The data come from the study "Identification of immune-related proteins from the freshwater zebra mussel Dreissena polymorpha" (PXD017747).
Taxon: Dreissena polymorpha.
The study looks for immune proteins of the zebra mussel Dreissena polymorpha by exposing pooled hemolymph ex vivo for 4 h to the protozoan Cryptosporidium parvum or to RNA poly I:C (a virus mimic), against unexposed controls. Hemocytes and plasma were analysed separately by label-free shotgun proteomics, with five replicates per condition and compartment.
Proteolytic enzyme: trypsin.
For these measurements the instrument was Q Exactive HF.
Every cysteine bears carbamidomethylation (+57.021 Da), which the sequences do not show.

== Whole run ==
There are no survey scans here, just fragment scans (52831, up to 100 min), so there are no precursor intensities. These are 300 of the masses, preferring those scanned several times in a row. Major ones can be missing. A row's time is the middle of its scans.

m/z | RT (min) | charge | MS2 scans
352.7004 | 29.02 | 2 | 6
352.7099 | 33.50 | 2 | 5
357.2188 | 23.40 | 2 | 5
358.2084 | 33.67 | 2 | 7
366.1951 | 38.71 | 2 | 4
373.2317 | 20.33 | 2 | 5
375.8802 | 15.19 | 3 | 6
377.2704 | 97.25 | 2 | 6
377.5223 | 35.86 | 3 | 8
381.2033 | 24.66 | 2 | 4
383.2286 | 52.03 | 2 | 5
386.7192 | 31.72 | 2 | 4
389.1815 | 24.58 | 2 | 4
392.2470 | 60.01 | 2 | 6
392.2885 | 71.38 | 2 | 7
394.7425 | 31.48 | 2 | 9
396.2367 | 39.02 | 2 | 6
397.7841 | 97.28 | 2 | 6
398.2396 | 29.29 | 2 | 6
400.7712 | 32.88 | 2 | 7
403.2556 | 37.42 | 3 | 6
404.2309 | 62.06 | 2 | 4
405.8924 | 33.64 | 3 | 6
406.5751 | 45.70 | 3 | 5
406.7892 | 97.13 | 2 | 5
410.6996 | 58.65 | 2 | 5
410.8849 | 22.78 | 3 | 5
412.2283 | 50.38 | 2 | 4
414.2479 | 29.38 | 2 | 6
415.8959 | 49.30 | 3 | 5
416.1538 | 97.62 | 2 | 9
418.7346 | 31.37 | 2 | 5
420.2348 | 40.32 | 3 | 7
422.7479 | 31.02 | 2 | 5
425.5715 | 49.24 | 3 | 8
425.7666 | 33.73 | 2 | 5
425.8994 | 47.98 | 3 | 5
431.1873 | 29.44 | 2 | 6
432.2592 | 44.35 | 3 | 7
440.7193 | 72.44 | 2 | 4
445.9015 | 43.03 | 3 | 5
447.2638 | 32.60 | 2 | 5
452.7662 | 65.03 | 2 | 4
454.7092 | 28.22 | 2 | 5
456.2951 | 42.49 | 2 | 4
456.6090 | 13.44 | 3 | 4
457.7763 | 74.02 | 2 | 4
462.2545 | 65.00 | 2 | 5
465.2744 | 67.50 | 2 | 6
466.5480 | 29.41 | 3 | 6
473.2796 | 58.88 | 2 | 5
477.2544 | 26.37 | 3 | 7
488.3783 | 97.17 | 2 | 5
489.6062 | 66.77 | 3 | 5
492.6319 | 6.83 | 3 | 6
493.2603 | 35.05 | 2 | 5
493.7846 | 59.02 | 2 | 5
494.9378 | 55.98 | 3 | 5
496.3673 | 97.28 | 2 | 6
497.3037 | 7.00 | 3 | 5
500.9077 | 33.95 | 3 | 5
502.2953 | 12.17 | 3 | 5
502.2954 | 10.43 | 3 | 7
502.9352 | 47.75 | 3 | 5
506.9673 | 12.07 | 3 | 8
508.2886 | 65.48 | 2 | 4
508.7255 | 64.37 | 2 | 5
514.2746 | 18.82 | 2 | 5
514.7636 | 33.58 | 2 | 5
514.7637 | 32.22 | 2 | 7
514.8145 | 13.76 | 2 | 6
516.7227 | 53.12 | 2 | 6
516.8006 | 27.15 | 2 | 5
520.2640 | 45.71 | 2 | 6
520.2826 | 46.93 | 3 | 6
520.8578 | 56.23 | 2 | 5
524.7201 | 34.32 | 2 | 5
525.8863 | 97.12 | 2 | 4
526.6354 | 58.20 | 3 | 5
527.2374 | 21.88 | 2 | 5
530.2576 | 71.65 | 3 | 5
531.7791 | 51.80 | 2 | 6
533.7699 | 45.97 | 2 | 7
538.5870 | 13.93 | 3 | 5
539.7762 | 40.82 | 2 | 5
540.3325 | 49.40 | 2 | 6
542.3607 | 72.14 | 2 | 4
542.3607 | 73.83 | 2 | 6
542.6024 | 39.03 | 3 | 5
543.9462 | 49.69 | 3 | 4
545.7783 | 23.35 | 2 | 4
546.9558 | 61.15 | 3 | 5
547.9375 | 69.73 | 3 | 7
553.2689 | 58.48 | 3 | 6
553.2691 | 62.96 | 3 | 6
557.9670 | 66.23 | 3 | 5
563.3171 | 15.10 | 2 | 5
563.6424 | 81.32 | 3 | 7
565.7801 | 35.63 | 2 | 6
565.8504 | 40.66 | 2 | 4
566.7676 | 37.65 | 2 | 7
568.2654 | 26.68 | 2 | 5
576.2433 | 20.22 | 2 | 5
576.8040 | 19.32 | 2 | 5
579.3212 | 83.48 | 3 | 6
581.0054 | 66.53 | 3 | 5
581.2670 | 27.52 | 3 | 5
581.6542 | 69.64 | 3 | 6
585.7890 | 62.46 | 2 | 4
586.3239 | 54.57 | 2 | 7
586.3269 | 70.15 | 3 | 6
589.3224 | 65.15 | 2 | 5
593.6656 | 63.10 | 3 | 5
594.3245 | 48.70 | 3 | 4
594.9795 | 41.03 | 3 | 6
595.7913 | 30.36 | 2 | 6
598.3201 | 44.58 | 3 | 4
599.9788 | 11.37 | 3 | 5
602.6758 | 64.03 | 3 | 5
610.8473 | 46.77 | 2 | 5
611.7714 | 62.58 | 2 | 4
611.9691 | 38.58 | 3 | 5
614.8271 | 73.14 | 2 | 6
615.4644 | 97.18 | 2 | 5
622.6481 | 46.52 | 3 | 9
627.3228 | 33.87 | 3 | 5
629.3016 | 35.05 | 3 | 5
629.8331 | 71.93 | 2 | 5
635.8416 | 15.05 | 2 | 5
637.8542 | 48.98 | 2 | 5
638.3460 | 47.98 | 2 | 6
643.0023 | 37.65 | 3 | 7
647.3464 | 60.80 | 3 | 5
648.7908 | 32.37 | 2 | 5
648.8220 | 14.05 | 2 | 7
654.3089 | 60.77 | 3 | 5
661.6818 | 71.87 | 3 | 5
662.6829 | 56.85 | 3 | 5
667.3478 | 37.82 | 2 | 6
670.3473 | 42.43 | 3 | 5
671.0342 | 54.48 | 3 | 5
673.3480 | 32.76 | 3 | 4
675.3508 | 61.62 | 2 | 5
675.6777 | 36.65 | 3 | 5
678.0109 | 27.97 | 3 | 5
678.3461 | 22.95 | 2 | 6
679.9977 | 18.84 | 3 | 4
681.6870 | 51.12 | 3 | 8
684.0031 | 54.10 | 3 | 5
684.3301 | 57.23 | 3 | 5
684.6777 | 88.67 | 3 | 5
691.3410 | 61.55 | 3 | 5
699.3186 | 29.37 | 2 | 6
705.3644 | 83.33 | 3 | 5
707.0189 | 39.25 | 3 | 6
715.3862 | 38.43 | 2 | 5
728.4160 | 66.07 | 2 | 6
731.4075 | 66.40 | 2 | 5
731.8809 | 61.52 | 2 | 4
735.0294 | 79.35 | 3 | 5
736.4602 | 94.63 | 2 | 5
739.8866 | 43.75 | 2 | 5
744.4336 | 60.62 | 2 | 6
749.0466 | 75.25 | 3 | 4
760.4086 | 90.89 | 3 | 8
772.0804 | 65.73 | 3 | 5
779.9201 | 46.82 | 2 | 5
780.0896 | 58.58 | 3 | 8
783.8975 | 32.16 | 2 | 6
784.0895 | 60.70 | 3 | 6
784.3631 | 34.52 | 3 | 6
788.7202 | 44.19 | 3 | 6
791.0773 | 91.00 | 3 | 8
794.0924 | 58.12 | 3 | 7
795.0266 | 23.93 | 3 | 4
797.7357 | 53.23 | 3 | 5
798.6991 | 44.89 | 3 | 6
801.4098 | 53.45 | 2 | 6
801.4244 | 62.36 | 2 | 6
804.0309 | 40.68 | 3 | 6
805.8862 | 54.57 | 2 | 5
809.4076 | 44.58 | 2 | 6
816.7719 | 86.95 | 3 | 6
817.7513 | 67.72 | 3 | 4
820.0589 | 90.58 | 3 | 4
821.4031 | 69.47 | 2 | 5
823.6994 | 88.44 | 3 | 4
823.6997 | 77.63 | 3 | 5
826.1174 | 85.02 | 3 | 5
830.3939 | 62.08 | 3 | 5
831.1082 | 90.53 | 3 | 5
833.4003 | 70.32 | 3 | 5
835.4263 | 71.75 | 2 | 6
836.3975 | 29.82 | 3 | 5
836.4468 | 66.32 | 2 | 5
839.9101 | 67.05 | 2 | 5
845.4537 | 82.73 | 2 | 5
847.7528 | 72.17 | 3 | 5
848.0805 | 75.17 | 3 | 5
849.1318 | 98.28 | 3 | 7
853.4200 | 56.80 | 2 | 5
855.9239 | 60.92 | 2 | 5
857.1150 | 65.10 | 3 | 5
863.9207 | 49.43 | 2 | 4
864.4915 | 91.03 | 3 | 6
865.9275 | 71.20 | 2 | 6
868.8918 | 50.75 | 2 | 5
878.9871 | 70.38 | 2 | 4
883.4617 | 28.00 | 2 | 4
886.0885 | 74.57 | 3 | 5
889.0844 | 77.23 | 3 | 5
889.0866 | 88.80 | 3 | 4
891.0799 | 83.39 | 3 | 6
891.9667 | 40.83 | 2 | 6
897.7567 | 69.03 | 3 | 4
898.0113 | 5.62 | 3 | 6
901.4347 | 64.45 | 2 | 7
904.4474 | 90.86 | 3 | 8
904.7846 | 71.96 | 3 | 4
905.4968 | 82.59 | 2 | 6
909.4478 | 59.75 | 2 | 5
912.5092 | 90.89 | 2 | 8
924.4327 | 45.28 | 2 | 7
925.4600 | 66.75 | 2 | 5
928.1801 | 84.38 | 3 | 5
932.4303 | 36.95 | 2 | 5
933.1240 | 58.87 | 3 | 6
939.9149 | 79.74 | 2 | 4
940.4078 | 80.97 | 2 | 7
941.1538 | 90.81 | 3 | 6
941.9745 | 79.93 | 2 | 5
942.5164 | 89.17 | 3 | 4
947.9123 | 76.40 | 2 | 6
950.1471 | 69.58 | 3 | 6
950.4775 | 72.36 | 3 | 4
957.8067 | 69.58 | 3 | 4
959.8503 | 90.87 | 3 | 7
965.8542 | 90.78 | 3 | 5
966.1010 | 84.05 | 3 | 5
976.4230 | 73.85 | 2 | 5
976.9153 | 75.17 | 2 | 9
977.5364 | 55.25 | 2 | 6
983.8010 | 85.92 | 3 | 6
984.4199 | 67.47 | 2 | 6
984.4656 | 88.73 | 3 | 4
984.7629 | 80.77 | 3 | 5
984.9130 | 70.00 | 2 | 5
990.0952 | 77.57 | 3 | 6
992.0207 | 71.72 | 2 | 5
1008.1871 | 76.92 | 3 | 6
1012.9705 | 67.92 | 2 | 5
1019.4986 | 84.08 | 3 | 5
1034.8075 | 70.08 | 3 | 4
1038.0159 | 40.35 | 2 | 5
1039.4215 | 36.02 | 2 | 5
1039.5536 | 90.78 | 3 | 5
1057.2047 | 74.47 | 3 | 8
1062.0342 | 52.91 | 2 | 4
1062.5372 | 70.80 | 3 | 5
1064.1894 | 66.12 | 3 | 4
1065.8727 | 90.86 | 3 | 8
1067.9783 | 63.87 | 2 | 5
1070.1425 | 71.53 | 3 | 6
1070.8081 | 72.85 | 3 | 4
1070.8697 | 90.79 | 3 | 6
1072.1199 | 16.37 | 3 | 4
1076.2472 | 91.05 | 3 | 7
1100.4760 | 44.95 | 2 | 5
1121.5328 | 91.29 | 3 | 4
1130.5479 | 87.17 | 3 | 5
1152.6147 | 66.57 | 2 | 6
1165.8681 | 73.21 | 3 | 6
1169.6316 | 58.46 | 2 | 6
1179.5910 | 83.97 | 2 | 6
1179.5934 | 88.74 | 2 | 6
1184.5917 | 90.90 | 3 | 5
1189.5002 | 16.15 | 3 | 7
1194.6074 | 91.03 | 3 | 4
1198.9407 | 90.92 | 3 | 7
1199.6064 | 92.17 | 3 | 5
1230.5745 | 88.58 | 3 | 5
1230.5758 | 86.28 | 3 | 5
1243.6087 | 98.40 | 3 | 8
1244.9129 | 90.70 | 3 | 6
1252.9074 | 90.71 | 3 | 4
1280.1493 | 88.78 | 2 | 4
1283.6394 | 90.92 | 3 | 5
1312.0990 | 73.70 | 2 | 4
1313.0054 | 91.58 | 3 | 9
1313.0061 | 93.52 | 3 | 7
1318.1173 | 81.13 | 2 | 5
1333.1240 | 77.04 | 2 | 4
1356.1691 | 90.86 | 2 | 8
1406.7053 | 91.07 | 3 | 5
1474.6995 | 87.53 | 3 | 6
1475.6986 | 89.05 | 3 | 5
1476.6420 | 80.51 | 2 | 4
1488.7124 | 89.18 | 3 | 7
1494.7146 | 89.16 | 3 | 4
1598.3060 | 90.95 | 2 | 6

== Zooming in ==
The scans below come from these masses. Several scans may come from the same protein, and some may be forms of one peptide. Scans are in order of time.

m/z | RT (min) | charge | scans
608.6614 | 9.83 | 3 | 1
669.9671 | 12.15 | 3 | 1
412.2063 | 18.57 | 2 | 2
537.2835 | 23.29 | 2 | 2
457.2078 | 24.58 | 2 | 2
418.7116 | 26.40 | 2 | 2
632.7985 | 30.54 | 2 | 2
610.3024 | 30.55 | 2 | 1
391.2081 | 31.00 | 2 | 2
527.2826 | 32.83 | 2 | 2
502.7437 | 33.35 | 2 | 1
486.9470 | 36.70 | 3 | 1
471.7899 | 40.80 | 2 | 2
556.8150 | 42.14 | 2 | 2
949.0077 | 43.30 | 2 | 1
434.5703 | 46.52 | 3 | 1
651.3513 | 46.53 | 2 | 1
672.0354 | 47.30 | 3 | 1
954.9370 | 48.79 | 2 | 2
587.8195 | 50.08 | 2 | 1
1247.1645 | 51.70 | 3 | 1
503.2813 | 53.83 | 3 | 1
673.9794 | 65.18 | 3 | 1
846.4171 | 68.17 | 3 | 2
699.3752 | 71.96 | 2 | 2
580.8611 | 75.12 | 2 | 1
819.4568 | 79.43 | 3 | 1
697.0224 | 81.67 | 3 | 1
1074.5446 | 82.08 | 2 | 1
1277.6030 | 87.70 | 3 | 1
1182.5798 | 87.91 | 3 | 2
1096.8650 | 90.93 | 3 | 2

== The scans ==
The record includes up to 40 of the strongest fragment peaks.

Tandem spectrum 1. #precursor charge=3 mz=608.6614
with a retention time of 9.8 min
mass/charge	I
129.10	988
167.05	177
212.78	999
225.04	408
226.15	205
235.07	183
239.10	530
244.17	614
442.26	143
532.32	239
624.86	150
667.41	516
What it could be:
1. M[Oxidation]SDVKPSPGGGKPKPTPK, probability 90%
Protein: Uncharacterized protein (DPMN_114026, A0A9D4KJ51)
Ion assignments:
244.17	y2
442.26	y4
667.41	y6
532.32	y11++
235.07	b2
129.10	y1-H2O
226.15	y2-H2O

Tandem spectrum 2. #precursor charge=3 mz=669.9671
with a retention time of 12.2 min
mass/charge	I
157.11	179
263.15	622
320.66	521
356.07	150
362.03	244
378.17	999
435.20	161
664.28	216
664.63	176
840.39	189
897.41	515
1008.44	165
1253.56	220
What it could be:
1. RRPDDDNNQGGGGHNWGR, probability 90%
Protein: Derlin (DPMN_162633, A0A9D4ITS5)
Ion assignments:
840.39	y8
897.41	y9
1253.56	y12
157.11	b2++
263.15	b4++
320.66	b5++
378.17	b6++
1008.44	y10-NH3

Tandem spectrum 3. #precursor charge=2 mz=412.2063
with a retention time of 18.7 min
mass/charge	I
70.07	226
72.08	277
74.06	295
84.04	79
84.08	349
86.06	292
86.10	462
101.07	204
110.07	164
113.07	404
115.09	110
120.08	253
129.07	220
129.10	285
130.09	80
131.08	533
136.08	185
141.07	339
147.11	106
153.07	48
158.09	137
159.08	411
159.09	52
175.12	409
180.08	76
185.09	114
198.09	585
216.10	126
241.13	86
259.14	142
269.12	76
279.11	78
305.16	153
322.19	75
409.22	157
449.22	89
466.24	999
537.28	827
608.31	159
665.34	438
What it could be:
1. GTGAAGSFR, probability 99%
Protein: H15 domain-containing protein (DPMN_110414, A0A9D4KCB9)
Ion assignments:
175.12	y1
322.19	y2
409.22	y3
466.24	y4
537.28	y5
608.31	y6
665.34	y7
159.08	b2
216.10	b3
158.09	y1-NH3
305.16	y2-NH3
449.22	y4-NH3
141.07	b2-H2O
198.09	b3-H2O
269.12	b4-H2O
131.08	a2
101.07	internal GA-CO
129.07	internal GA
74.06	immonium T
120.08	immonium F

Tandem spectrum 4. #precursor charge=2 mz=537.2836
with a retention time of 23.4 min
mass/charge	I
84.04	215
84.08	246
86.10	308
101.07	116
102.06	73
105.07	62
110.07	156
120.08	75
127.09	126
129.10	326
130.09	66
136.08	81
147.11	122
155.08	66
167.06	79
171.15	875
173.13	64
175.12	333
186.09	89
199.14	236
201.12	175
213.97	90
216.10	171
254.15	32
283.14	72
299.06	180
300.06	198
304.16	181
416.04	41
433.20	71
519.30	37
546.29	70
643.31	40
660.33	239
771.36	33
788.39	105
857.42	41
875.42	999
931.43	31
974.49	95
What it could be:
1. VVSQNLEER, probability 99%
Protein: Uncharacterized protein (DPMN_114026, A0A9D4KJ51)
Ion assignments:
175.12	y1
304.16	y2
433.20	y3
546.29	y4
660.33	y5
788.39	y6
875.42	y7
974.49	y8
199.14	b2
643.31	y5-NH3
771.36	y6-NH3
857.42	y7-H2O
171.15	a2
216.10	internal SQ
84.04	immonium E-H2O
86.10	immonium L/I
101.07	immonium Q
102.06	immonium E

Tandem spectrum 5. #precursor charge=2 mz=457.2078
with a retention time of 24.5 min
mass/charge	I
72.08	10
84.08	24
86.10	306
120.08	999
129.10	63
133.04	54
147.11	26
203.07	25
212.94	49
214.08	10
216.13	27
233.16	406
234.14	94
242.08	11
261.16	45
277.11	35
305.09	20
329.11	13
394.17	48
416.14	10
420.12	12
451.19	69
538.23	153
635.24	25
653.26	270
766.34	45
What it could be:
1. FLDSGCSK, probability 99%
Protein: Protein disulfide-isomerase (DPMN_032325, A0A9D4M3R1)
Ion assignments:
147.11	y1
234.14	y2
394.17	y3
451.19	y4
538.23	y5
653.26	y6
766.34	y7
261.16	b2
129.10	y1-H2O
216.13	y2-H2O
635.24	y6-H2O
233.16	a2
203.07	internal DS
305.09	internal SGC
420.12	internal DSGC
84.08	immonium K-NH3
86.10	immonium L/I
120.08	immonium F
133.04	immonium C(cam)

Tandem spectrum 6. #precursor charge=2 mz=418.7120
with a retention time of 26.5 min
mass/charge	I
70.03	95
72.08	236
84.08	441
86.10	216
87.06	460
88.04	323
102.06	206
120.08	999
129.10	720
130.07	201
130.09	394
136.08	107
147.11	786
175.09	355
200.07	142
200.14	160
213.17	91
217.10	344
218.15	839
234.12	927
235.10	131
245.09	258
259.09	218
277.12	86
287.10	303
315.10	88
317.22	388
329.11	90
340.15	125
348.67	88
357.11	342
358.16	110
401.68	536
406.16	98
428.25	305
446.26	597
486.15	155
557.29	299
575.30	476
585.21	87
What it could be:
1. NFEEVAK, probability 99%
Protein: Protein disulfide-isomerase (DPMN_032325, A0A9D4M3R1)
Ion assignments:
147.11	y1
218.15	y2
317.22	y3
446.26	y4
575.30	y5
129.10	y1-H2O
130.09	y1-NH3
200.14	y2-H2O
428.25	y4-H2O
557.29	y5-H2O
245.09	b2-NH3
87.06	a1
234.12	a2
259.09	internal EE
277.12	internal FE
340.15	internal EEV-H2O
358.16	internal EEV
406.16	internal FEE
72.08	immonium V
84.08	immonium K-NH3
102.06	immonium E
120.08	immonium F

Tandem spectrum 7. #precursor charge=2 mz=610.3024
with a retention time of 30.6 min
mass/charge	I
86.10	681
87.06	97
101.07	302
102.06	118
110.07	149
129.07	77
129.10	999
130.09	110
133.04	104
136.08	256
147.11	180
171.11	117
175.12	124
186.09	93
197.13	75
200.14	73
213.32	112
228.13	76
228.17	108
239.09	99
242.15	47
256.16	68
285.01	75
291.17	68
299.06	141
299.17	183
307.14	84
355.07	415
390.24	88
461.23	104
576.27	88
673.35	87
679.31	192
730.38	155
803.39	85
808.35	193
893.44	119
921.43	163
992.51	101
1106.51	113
What it could be:
1. IGQLECEATAK, probability 99%
Protein: Uncharacterized protein (DPMN_185264, A0A9D4DKM4)
Ion assignments:
147.11	y1
390.24	y4
679.31	y6
808.35	y7
921.43	y8
1106.51	y10
171.11	b2
299.17	b3
129.10	y1-H2O
130.09	y1-NH3
200.14	y2-H2O
86.10	immonium L/I
101.07	immonium Q
102.06	immonium E
133.04	immonium C(cam)

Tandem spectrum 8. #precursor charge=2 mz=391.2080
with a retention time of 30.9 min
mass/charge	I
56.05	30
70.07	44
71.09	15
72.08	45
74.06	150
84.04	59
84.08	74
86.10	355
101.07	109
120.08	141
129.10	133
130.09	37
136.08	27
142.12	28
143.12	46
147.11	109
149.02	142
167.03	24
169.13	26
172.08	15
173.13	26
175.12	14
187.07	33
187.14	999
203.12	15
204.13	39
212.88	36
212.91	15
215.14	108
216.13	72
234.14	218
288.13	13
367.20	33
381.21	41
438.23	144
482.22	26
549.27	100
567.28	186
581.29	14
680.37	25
What it could be:
1. TLEGFSK, probability 99%
Protein: Protein disulfide-isomerase (DPMN_032325, A0A9D4M3R1)
Ion assignments:
147.11	y1
234.14	y2
381.21	y3
438.23	y4
567.28	y5
680.37	y6
215.14	b2
129.10	y1-H2O
130.09	y1-NH3
216.13	y2-H2O
549.27	y5-H2O
74.06	a1
187.14	a2
187.07	internal EG
84.04	immonium E-H2O
84.08	immonium K-NH3
86.10	immonium L/I
120.08	immonium F

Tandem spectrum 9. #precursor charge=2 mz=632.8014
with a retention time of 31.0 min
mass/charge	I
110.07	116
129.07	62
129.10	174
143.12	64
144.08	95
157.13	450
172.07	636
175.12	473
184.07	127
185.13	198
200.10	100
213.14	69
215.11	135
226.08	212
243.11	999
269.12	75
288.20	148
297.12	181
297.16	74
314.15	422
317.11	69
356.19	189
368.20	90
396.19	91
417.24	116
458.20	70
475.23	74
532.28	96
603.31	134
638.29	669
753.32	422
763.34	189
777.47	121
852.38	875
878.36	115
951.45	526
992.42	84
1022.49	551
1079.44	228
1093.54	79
What it could be:
1. NGAAVVDYNGER, probability 99%
Protein: Protein disulfide-isomerase (DPMN_032325, A0A9D4M3R1)
Ion assignments:
175.12	y1
475.23	y4
638.29	y5
753.32	y6
852.38	y7
951.45	y8
1022.49	y9
1093.54	y10
172.07	b2
243.11	b3
314.15	b4
458.20	y4-NH3
226.08	b3-NH3
297.12	b4-NH3
396.19	b5-NH3
144.08	a2
215.11	a3
129.07	internal GA
200.10	internal GAA

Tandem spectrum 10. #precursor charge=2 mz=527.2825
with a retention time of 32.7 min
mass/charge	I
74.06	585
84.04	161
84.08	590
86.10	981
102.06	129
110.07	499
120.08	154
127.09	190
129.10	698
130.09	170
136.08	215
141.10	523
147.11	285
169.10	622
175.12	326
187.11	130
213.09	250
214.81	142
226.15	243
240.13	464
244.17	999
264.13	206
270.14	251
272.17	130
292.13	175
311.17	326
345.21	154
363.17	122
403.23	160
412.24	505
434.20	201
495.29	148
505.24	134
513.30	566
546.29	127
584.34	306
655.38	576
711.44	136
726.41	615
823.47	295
What it could be:
1. [Acetyl]-STPAAAPATPK, probability 99%
Protein: H15 domain-containing protein (DPMN_110414, A0A9D4KCB9)
Ion assignments:
147.11	y1
244.17	y2
345.21	y3
513.30	y5
584.34	y6
655.38	y7
726.41	y8
823.47	y9
412.24	y9++
129.10	y1-H2O
130.09	y1-NH3
226.15	y2-H2O
495.29	y5-H2O
403.23	y9-H2O++
213.09	b2-H2O
102.06	a1
240.13	internal PAA
270.14	internal TPA
311.17	internal PAAA
74.06	immonium T
84.08	immonium K-NH3

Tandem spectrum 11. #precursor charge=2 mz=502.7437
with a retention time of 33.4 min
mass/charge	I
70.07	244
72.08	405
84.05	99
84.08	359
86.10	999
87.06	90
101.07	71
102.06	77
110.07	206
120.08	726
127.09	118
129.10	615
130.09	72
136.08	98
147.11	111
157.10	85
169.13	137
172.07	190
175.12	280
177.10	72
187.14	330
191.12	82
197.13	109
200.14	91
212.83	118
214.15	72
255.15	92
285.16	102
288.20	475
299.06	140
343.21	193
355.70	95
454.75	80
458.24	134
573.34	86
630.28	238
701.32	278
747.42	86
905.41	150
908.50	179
What it could be:
1. VGFAGDDAPR, probability 99%
Protein: Actin (DPMN_089264, A0A9D4KXX3)
Ion assignments:
175.12	y1
343.21	y3
458.24	y4
630.28	y6
701.32	y7
905.41	y9
157.10	b2
255.15	y2-NH3
129.10	a2
70.07	immonium P
72.08	immonium V
120.08	immonium F

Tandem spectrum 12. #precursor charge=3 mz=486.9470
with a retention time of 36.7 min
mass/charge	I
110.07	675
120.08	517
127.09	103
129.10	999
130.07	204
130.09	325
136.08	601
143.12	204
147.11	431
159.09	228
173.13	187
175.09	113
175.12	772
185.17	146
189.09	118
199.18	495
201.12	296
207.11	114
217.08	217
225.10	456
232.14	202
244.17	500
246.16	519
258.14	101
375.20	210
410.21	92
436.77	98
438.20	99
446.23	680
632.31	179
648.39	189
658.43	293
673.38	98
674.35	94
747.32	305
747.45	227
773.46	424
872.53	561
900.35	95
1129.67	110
What it could be:
1. ISESGIVDNLKKR, probability 99%
Protein: Uncharacterized protein (DPMN_114026, A0A9D4KJ51)
Ion assignments:
175.12	y1
658.43	y5
773.46	y6
872.53	y7
436.77	y7++
1129.67	y10
673.38	y12++
201.12	b2
173.13	a2
258.14	internal SGI

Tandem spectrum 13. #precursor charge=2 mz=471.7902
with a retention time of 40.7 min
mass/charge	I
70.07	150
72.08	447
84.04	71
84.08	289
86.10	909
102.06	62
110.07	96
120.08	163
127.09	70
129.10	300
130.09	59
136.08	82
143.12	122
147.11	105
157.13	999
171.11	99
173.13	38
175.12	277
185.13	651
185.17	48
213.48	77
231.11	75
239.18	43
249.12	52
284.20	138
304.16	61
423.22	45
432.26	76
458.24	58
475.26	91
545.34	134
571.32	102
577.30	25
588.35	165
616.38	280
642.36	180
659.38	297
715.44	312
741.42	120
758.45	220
What it could be:
1. AIVALK[Carbamyl]ER, probability 90%
Protein: H15 domain-containing protein (DPMN_110414, A0A9D4KCB9)
Ion assignments:
175.12	y1
304.16	y2
475.26	y3
588.35	y4
659.38	y5
758.45	y6
185.13	b2
284.20	b3
458.24	y3-NH3
571.32	y4-NH3
642.36	y5-NH3
741.42	y6-NH3
157.13	a2
143.12	internal VA-CO
171.11	internal VA
72.08	immonium V
84.04	immonium E-H2O
86.10	immonium L/I
102.06	immonium E

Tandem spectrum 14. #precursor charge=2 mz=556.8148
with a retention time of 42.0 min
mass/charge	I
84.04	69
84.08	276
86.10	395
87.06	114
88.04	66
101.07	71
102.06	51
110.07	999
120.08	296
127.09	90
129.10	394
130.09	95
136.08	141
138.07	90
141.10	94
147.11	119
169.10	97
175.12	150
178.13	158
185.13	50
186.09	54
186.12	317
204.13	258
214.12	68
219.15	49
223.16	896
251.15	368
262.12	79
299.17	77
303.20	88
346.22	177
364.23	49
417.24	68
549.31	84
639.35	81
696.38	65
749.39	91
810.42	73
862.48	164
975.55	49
What it could be:
1. HILANFNVGK, probability 99%
Protein: H15 domain-containing protein (DPMN_110414, A0A9D4KCB9)
Ion assignments:
147.11	y1
204.13	y2
303.20	y3
417.24	y4
749.39	y7
862.48	y8
975.55	y9
251.15	b2
364.23	b3
549.31	b5
696.38	b6
810.42	b7
129.10	y1-H2O
130.09	y1-NH3
186.12	y2-H2O
346.22	b3-H2O
223.16	a2
185.13	internal LA
186.09	internal AN
214.12	internal NV
262.12	internal NF
299.17	internal LAN
84.08	immonium K-NH3
86.10	immonium L/I
87.06	immonium N
110.07	immonium H
120.08	immonium F

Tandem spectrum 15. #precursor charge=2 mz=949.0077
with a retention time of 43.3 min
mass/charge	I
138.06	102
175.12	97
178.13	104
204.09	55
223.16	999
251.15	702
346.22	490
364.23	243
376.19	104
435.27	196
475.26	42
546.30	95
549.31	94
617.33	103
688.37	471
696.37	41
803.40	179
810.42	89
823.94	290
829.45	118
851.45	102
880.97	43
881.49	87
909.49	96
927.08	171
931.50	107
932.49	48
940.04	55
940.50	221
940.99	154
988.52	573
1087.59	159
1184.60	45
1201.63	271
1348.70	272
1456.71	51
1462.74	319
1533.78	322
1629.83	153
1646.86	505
Relative to scan 14, the neutral mass is about 784.39 Da heavier. Shared peaks include scan 14's b2, b3, b5, b6 and b7. Moved by the same mass: that scan's y1 to 931.50 (y9 here), y2 to 988.52 (y10 here), y3 to 1087.59 (y11 here), y4 to 1201.63 (y12 here), y7 to 1533.78 (y15 here).
What it could be:
1. HILANFNVGKDAAAVNSR, probability 99%
Protein: H15 domain-containing protein (DPMN_110414, A0A9D4KCB9)
Ion assignments:
175.12	y1
376.19	y3
475.26	y4
546.30	y5
617.33	y6
688.37	y7
803.40	y8
931.50	y9
988.52	y10
1087.59	y11
1201.63	y12
1348.70	y13
1462.74	y14
1533.78	y15
1646.86	y16
823.94	y16++
251.15	b2
364.23	b3
435.27	b4
549.31	b5
696.37	b6
810.42	b7
909.49	b8
1184.60	y12-NH3
1629.83	y16-NH3
346.22	b3-H2O
223.16	a2
881.49	a8

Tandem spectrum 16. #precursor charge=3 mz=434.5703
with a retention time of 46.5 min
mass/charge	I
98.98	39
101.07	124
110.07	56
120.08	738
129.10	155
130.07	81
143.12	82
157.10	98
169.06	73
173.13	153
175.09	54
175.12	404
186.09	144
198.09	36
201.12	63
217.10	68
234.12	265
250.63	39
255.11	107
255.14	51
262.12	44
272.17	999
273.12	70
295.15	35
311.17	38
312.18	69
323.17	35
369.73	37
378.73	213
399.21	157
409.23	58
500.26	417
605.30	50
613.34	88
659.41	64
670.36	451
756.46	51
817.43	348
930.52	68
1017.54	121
What it could be:
1. VGQSLFGITSHR, probability 99%
Protein: Uncharacterized protein (DPMN_009250, A0A9D4S0F2)
Ion assignments:
175.12	y1
312.18	y2
399.21	y3
500.26	y4
250.63	y4++
613.34	y5
670.36	y6
817.43	y7
930.52	y8
1017.54	y9
157.10	b2
295.15	y2-NH3
129.10	a2
173.13	internal SL-CO
186.09	internal GQ
201.12	internal SL
255.11	internal GQS-H2O
273.12	internal GQS
101.07	immonium Q
110.07	immonium H
120.08	immonium F

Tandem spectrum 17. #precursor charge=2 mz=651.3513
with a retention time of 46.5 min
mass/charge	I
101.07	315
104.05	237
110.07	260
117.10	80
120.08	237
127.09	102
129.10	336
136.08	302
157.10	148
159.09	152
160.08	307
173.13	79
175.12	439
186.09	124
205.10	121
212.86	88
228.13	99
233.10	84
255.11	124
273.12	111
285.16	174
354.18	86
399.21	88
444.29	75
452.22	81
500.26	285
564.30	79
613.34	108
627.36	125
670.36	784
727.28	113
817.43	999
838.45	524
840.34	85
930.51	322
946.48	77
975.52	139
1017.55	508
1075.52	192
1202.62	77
Same neutral mass as scan 16, at another charge and at about the same time. Shared peaks include scan 16's y1, y3, y4, y5, y6, y7, y8 and y9.
What it could be:
1. VGQSLFGITSHR, probability 99%
Protein: Uncharacterized protein (DPMN_009250, A0A9D4S0F2)
Ion assignments:
175.12	y1
399.21	y3
500.26	y4
613.34	y5
670.36	y6
817.43	y7
930.51	y8
1017.55	y9
1202.62	y11
157.10	b2
285.16	b3
354.18	b4-H2O
129.10	a2
186.09	internal GQ
255.11	internal GQS-H2O
273.12	internal GQS
101.07	immonium Q
110.07	immonium H
120.08	immonium F

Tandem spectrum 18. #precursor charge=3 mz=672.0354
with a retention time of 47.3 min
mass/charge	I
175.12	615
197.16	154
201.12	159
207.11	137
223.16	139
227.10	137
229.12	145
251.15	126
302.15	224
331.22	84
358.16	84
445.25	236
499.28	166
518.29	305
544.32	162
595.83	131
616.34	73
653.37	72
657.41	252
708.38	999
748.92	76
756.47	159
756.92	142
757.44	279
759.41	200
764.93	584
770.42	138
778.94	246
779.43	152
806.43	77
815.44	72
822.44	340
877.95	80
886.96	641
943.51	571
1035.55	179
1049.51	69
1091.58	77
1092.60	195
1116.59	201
What it could be:
1. KLEDLPENSVIGTSSLRR, probability 90%
Protein: hydroxymethylbilane synthase (DPMN_079409, A0A9D3YUE7)
Ion assignments:
175.12	y1
331.22	y2
708.38	y13++
764.93	y14++
822.44	y15++
886.96	y16++
943.51	y17++
759.41	y7-NH3
877.95	y16-H2O++
201.12	internal SL
227.10	internal PE
229.12	internal DL
358.16	internal LED

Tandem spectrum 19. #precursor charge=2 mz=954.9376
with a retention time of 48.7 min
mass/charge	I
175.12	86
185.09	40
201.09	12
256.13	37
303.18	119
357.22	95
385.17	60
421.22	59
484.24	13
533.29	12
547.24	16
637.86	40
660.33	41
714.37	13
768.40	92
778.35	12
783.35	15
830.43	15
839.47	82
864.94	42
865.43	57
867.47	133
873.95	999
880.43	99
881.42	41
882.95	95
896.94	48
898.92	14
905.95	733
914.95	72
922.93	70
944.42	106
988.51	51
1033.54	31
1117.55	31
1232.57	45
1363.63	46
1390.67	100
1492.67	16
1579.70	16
What it could be: unknown

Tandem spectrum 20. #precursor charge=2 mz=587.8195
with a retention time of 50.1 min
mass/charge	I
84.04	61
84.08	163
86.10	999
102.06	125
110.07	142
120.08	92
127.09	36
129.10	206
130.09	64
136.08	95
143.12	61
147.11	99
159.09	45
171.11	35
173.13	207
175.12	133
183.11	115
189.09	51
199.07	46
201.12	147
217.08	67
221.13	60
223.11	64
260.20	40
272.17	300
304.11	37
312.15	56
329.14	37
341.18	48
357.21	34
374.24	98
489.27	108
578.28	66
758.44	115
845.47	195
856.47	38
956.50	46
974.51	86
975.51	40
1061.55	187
Against scan 12, the neutral mass is about 284.19 Da lighter. The peaks in common include scan 12's b2. Shifted by that mass: scan 12's y5 to 374.24 (y3 here), y6 to 489.27 (y4 here), y10 to 845.47 (y8 here).
What it could be:
1. ISESGIVDNLK, probability 99%
Protein: Uncharacterized protein (DPMN_114026, A0A9D4KJ51)
Ion assignments:
147.11	y1
260.20	y2
374.24	y3
489.27	y4
758.44	y7
845.47	y8
974.51	y9
1061.55	y10
201.12	b2
129.10	y1-H2O
130.09	y1-NH3
357.21	y3-NH3
956.50	y9-H2O
183.11	b2-H2O
312.15	b3-H2O
173.13	a2
143.12	internal GI-CO
171.11	internal GI
189.09	internal SE-CO
199.07	internal SE-H2O
217.08	internal SE
304.11	internal SES
329.14	internal VDN
84.04	immonium E-H2O
84.08	immonium K-NH3
86.10	immonium L/I
102.06	immonium E

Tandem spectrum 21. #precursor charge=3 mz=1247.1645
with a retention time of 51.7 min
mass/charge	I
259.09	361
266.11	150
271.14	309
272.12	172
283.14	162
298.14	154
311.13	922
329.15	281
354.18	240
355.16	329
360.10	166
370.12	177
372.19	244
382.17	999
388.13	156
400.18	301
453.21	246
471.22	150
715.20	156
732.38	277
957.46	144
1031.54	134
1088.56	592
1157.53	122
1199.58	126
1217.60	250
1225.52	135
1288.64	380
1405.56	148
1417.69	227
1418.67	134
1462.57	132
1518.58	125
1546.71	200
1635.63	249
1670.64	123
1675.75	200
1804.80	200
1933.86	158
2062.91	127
What it could be:
1. EAAGAASEEDEDDEEEEEEEEEAEGGNKKLDDEL, probability 99%
Protein: Protein disulfide-isomerase (DPMN_032325, A0A9D4M3R1)
Ion assignments:
732.38	y6
1031.54	y9
1088.56	y10
1217.60	y11
1288.64	y12
1417.69	y13
1546.71	y14
1675.75	y15
1804.80	y16
1933.86	y17
2062.91	y18
1225.52	y21++
1462.57	y25++
1670.64	y29++
272.12	b3
329.15	b4
400.18	b5
471.22	b6
1199.58	y11-H2O
1518.58	y26-NH3++
311.13	b4-H2O
382.17	b5-H2O
453.21	b6-H2O
372.19	a5
259.09	internal EE
271.14	internal AAGA
360.10	internal DED
370.12	internal EEE-H2O
388.13	internal EEE

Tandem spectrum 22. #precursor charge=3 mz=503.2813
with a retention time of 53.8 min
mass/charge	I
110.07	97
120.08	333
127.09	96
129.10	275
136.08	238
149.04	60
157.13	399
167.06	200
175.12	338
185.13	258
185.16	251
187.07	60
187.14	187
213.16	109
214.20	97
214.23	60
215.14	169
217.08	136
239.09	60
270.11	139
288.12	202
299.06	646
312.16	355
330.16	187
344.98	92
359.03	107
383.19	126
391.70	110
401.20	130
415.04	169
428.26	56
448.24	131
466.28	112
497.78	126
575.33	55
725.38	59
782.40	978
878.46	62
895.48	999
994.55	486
What it could be:
1. IADTLVIGCVYKR, probability 99%
Protein: hydroxymethylbilane synthase (DPMN_079409, A0A9D3YUE7)
Ion assignments:
175.12	y1
466.28	y3
725.38	y5
782.40	y6
391.70	y6++
895.48	y7
448.24	y7++
994.55	y8
497.78	y8++
185.13	b2
401.20	b4
878.46	y7-NH3
383.19	b4-H2O
157.13	a2
185.16	internal LV-CO
187.07	internal AD
187.14	internal TL-CO
213.16	internal LV
215.14	internal TL
217.08	internal DT
270.11	internal ADT-H2O
288.12	internal ADT
312.16	internal DTL-H2O
330.16	internal DTL
136.08	immonium Y

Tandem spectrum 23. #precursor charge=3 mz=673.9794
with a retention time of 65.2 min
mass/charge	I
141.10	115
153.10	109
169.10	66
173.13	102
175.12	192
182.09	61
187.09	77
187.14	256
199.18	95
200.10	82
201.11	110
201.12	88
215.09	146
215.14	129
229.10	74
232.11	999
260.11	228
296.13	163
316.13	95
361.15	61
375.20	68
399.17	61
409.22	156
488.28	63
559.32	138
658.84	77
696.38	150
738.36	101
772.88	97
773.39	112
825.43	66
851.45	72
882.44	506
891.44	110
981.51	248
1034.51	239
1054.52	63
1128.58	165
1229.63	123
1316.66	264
What it could be:
1. CVTDPMSTFVGEHALAER, probability 99%
Protein: Actin (DPMN_089264, A0A9D4KXX3)
Ion assignments:
175.12	y1
375.20	y3
488.28	y4
559.32	y5
696.38	y6
825.43	y7
882.44	y8
981.51	y9
1128.58	y10
1229.63	y11
1316.66	y12
658.84	y12++
772.88	y14++
260.11	b2
361.15	b3
232.11	a2
173.13	internal VT-CO
201.11	internal PM-CO
201.12	internal VT
229.10	internal PM
316.13	internal PMS
773.39	y14++ isotope

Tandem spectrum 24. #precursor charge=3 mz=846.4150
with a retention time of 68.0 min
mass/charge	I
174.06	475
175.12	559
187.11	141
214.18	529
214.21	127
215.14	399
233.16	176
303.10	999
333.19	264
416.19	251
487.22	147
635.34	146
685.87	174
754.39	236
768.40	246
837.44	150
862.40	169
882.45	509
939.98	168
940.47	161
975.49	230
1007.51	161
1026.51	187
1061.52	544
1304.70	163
What it could be:
1. [Acetyl]-MEIATADQQHTPAWLTRPDASR, probability 99%
Protein: GATA-type domain-containing protein (DPMN_035770, A0A9D4RKV8)
Ion assignments:
175.12	y1
333.19	y3
635.34	y11++
685.87	y12++
754.39	y13++
882.45	y15++
939.98	y16++
975.49	y17++
1061.52	y19++
174.06	b1
303.10	b2
416.19	b3
487.22	b4
215.14	internal LT

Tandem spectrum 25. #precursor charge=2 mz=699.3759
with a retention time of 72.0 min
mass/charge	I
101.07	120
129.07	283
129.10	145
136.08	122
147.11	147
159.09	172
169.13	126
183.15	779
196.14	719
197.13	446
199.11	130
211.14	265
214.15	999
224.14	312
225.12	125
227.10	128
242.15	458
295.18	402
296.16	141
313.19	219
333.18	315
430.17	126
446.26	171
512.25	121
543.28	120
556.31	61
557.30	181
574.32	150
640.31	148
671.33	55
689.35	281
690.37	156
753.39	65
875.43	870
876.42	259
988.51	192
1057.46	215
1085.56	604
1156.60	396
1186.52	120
What it could be:
1. QIAPIWDQLGEK, probability 99%
Protein: Protein disulfide-isomerase (DPMN_032325, A0A9D4M3R1)
Ion assignments:
147.11	y1
333.18	y3
446.26	y4
574.32	y5
689.35	y6
875.43	y7
988.51	y8
1085.56	y9
543.28	y9++
1156.60	y10
242.15	b2
313.19	b3
129.10	y1-H2O
556.31	y5-H2O
557.30	y5-NH3
671.33	y6-H2O
224.14	b2-H2O
225.12	b2-NH3
295.18	b3-H2O
296.16	b3-NH3
101.07	a1
214.15	a2
690.37	precursor-H2O++
183.15	internal PI-CO
211.14	internal PI
430.17	internal WDQ
512.25	internal PIWD
640.31	internal PIWDQ
753.39	internal PIWDQL
159.09	immonium W

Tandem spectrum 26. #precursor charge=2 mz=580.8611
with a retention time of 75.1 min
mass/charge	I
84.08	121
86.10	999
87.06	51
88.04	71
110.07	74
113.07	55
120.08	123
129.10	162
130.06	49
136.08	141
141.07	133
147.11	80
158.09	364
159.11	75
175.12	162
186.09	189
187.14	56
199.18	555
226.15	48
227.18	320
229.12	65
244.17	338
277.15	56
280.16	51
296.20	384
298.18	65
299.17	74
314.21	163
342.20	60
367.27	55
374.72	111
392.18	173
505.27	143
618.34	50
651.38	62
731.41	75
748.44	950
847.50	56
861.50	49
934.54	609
What it could be:
1. LLSVPSILYR, probability 90%
Protein: Derlin (DPMN_162633, A0A9D4ITS5)
Ion assignments:
175.12	y1
651.38	y5
748.44	y6
374.72	y6++
847.50	y7
934.54	y8
227.18	b2
314.21	b3
158.09	y1-NH3
731.41	y6-NH3
296.20	b3-H2O
199.18	a2
277.15	internal LY
280.16	internal PSI-H2O
298.18	internal PSI
86.10	immonium L/I
136.08	immonium Y

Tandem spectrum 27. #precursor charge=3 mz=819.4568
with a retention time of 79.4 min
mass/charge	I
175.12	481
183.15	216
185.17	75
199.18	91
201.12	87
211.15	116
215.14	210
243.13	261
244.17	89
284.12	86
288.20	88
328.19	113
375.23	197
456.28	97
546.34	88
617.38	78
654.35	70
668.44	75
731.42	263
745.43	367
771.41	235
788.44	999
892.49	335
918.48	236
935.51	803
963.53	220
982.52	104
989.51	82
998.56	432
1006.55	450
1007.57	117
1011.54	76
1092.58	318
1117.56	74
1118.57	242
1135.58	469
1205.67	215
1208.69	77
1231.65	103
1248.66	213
What it could be:
1. VKDVILESNPLLEAFGNAK[Carbamyl]TVR, probability 90%
Protein: Uncharacterized protein (DPMN_114026, A0A9D4KJ51)
Ion assignments:
175.12	y1
375.23	y3
546.34	y4
617.38	y5
731.42	y6
788.44	y7
935.51	y8
1006.55	y9
1135.58	y10
1248.66	y11
668.44	b6
998.56	b9
1208.69	b11
771.41	y7-NH3
918.48	y8-NH3
989.51	y9-NH3
1117.56	y10-H2O
1118.57	y10-NH3
1231.65	y11-NH3
211.15	b2-NH3
201.12	internal TV
215.14	internal LE-CO
243.13	internal LE
328.19	internal DVI
456.28	internal KDVI

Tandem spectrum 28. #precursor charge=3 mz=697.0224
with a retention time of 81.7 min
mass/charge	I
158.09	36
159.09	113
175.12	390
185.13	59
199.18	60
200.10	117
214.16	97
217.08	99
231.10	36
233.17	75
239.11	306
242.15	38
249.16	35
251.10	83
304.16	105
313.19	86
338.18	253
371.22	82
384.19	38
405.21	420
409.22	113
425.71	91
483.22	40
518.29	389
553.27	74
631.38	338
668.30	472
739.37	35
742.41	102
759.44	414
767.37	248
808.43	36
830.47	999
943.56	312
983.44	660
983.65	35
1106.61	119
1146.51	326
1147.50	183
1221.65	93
What it could be:
1. THVAGSDVTDYLAQLLTER, probability 99%
Protein: Actin (DPMN_089264, A0A9D4KXX3)
Ion assignments:
175.12	y1
304.16	y2
405.21	y3
518.29	y4
631.38	y5
759.44	y6
830.47	y7
943.56	y8
1106.61	y9
1221.65	y10
239.11	b2
338.18	b3
409.22	b4
553.27	b6
668.30	b7
767.37	b8
384.19	b8++
983.44	b10
1146.51	b11
158.09	y1-NH3
742.41	y6-NH3
371.22	y6-H2O++
425.71	b9-H2O++
483.22	b10-H2O++
739.37	a8
185.13	internal LA
200.10	internal AQ
217.08	internal TD
231.10	internal TE
242.15	internal QL
313.19	internal LAQ

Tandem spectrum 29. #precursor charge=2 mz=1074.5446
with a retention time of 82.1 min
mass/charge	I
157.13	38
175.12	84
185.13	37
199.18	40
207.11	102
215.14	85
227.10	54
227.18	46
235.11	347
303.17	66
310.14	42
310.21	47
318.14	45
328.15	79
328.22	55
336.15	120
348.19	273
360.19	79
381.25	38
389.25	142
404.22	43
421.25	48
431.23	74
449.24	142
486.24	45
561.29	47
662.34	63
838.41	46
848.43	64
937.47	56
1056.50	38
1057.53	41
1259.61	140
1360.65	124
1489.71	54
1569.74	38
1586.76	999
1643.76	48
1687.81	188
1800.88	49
What it could be:
1. YAILTPETWPQWTGDITR, probability 99%
Protein: Uncharacterized protein (DPMN_114026, A0A9D4KJ51)
Ion assignments:
175.12	y1
389.25	y3
561.29	y5
662.34	y6
848.43	y7
1259.61	y10
1360.65	y11
1489.71	y12
1586.76	y13
1687.81	y14
1800.88	y15
235.11	b2
348.19	b3
1056.50	y9-NH3
1569.74	y13-NH3
1057.53	b9-H2O
207.11	a2
157.13	internal AI-CO
185.13	internal AI
199.18	internal IL-CO
215.14	internal LT
227.10	internal PE
227.18	internal IL
310.14	internal TPE-H2O
310.21	internal ILT-H2O
328.15	internal TPE
328.22	internal ILT

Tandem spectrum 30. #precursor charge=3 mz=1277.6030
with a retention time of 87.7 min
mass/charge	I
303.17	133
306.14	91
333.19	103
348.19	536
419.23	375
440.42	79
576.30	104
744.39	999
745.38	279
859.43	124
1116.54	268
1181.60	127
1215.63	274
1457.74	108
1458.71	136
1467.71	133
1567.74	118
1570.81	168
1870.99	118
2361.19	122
What it could be:
1. ALYAYDAQ[Deamidated]DTDELTFNEGEIIEIVKEDPAGWWK, probability 50%
2. ALYAYDAQDTDELTFN[Deamidated]EGEIIEIVKEDPAGWWK, probability 25%
3. ALYAYDAQDTDELTFNEGEIIEIVKEDPAGWWK with an M+1 precursor, probability 10%
Protein: Uncharacterized protein (DPMN_114026, A0A9D4KJ51)
Ion assignments (top candidate):
333.19	y2
576.30	y4
744.39	y6
859.43	y7
1116.54	y9
1215.63	y10
1457.74	y12
1570.81	y13
2361.19	y20
1467.71	y25++
1567.74	y27++
348.19	b3
419.23	b4
1458.71	y25-H2O++

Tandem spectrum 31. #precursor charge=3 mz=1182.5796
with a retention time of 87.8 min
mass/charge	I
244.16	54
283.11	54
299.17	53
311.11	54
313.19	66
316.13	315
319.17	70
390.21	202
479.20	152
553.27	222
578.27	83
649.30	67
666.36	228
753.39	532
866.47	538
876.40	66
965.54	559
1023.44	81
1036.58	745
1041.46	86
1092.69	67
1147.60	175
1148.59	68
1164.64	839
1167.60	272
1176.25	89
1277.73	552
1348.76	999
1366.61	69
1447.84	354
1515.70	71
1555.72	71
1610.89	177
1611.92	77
What it could be:
1. EKSMEIMFETFRTPASYISMTPVLSLYASGR with an M+3 precursor, probability 60%
2. something unlisted, probability 40%
Protein: Actin (DPMN_089264, A0A9D4KXX3), if the peptide is right
Ion assignments:
319.17	y3
390.21	y4
553.27	y5
666.36	y6
753.39	y7
866.47	y8
965.54	y9

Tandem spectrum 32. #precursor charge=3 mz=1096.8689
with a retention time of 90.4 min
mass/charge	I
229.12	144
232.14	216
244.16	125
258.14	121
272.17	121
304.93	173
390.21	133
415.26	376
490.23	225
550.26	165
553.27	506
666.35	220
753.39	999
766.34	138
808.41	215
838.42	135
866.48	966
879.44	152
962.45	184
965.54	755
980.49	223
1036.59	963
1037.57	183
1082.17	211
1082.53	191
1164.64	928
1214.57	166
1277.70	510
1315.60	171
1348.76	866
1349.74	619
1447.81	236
What it could be:
1. SMEIMFETFRTPASYISMTPVLSLYASGR with an M+3 precursor, probability 90%
Protein: Actin (DPMN_089264, A0A9D4KXX3)
Ion assignments:
232.14	y2
390.21	y4
553.27	y5
666.35	y6
753.39	y7
866.48	y8
965.54	y9

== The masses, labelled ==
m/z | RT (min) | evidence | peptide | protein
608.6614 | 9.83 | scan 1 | M[Oxidation]SDVKPSPGGGKPKPTPK | Uncharacterized protein (A0A9D4KJ51)
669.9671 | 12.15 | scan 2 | RRPDDDNNQGGGGHNWGR | Derlin (A0A9D4ITS5)
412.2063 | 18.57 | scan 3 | GTGAAGSFR | H15 domain-containing protein (A0A9D4KCB9)
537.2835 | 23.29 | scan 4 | VVSQNLEER | Uncharacterized protein (A0A9D4KJ51)
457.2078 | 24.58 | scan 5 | FLDSGCSK | Protein disulfide-isomerase (A0A9D4M3R1)
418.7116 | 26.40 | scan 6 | NFEEVAK | Protein disulfide-isomerase (A0A9D4M3R1)
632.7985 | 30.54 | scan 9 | NGAAVVDYNGER | Protein disulfide-isomerase (A0A9D4M3R1)
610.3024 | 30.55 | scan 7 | IGQLECEATAK | Uncharacterized protein (A0A9D4DKM4)
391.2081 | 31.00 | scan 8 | TLEGFSK | Protein disulfide-isomerase (A0A9D4M3R1)
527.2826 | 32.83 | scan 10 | [Acetyl]-STPAAAPATPK | H15 domain-containing protein (A0A9D4KCB9)
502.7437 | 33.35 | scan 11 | VGFAGDDAPR | Actin (A0A9D4KXX3)
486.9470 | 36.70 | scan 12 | ISESGIVDNLKKR | Uncharacterized protein (A0A9D4KJ51)
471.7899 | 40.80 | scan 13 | AIVALK[Carbamyl]ER | H15 domain-containing protein (A0A9D4KCB9)
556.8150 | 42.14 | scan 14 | HILANFNVGK | H15 domain-containing protein (A0A9D4KCB9)
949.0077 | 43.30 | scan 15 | HILANFNVGKDAAAVNSR | H15 domain-containing protein (A0A9D4KCB9)
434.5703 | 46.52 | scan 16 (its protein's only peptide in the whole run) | VGQSLFGITSHR | Uncharacterized protein (A0A9D4S0F2) (rests on one peptide)
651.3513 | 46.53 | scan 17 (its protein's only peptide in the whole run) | VGQSLFGITSHR | Uncharacterized protein (A0A9D4S0F2) (rests on one peptide)
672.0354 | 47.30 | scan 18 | KLEDLPENSVIGTSSLRR | hydroxymethylbilane synthase (A0A9D3YUE7)
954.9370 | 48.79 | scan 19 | no label | -
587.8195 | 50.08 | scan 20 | ISESGIVDNLK | Uncharacterized protein (A0A9D4KJ51)
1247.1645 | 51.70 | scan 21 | EAAGAASEEDEDDEEEEEEEEEAEGGNKKLDDEL | Protein disulfide-isomerase (A0A9D4M3R1)
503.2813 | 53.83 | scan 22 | IADTLVIGCVYKR | hydroxymethylbilane synthase (A0A9D3YUE7)
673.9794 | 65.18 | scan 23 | CVTDPMSTFVGEHALAER | Actin (A0A9D4KXX3)
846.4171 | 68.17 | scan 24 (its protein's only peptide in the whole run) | [Acetyl]-MEIATADQQHTPAWLTRPDASR | GATA-type domain-containing protein (A0A9D4RKV8) (rests on one peptide)
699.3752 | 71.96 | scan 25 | QIAPIWDQLGEK | Protein disulfide-isomerase (A0A9D4M3R1)
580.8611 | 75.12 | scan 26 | LLSVPSILYR | Derlin (A0A9D4ITS5)
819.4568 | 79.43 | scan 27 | VKDVILESNPLLEAFGNAK[Carbamyl]TVR | Uncharacterized protein (A0A9D4KJ51)
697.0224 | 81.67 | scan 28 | THVAGSDVTDYLAQLLTER | Actin (A0A9D4KXX3)
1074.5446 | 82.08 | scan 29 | YAILTPETWPQWTGDITR | Uncharacterized protein (A0A9D4KJ51)
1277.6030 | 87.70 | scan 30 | ALYAYDAQ[Deamidated]DTDELTFNEGEIIEIVKEDPAGWWK (uncertain) | Uncharacterized protein (A0A9D4KJ51)
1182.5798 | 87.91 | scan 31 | EKSMEIMFETFRTPASYISMTPVLSLYASGR with an M+3 precursor (uncertain) | Actin (A0A9D4KXX3), if the peptide is right
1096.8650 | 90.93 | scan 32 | SMEIMFETFRTPASYISMTPVLSLYASGR with an M+3 precursor | Actin (A0A9D4KXX3)

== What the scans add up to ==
- Scans 1, 4, 12, 20, 27, 29 and 30: 7 peptides of Uncharacterized protein (DPMN_114026, A0A9D4KJ51). These scans cover residues 7-19, 119-140, 176-184, 612-629, 1008-1025 and 1035-1067 of its 1085 residues.
- Scans 2 and 26: 2 peptides of Derlin (DPMN_162633, A0A9D4ITS5). These scans cover residues 196-205 and 225-242 of its 250 residues.
- Scans 3, 10, 13, 14 and 15: 5 peptides of H15 domain-containing protein (DPMN_110414, A0A9D4KCB9). These scans cover residues 2-12, 35-42, 53-70 and 89-97 of its 192 residues.
- Scans 5, 6, 8, 9, 21 and 25: 6 peptides of Protein disulfide-isomerase (DPMN_032325, A0A9D4M3R1). These scans cover residues 372-378, 398-409 and 445-505 of its 505 residues.
- Scans 11, 23, 28 and 32: 4 peptides of Actin (DPMN_089264, A0A9D4KXX3). These scans cover residues 24-33, 51-68, 125-153 and 184-202 of its 381 residues. Scan 31 may belong here too.
- Scans 18 and 22: 2 peptides of hydroxymethylbilane synthase (DPMN_079409, A0A9D3YUE7). These scans cover residues 91-103 and 120-137 of its 372 residues.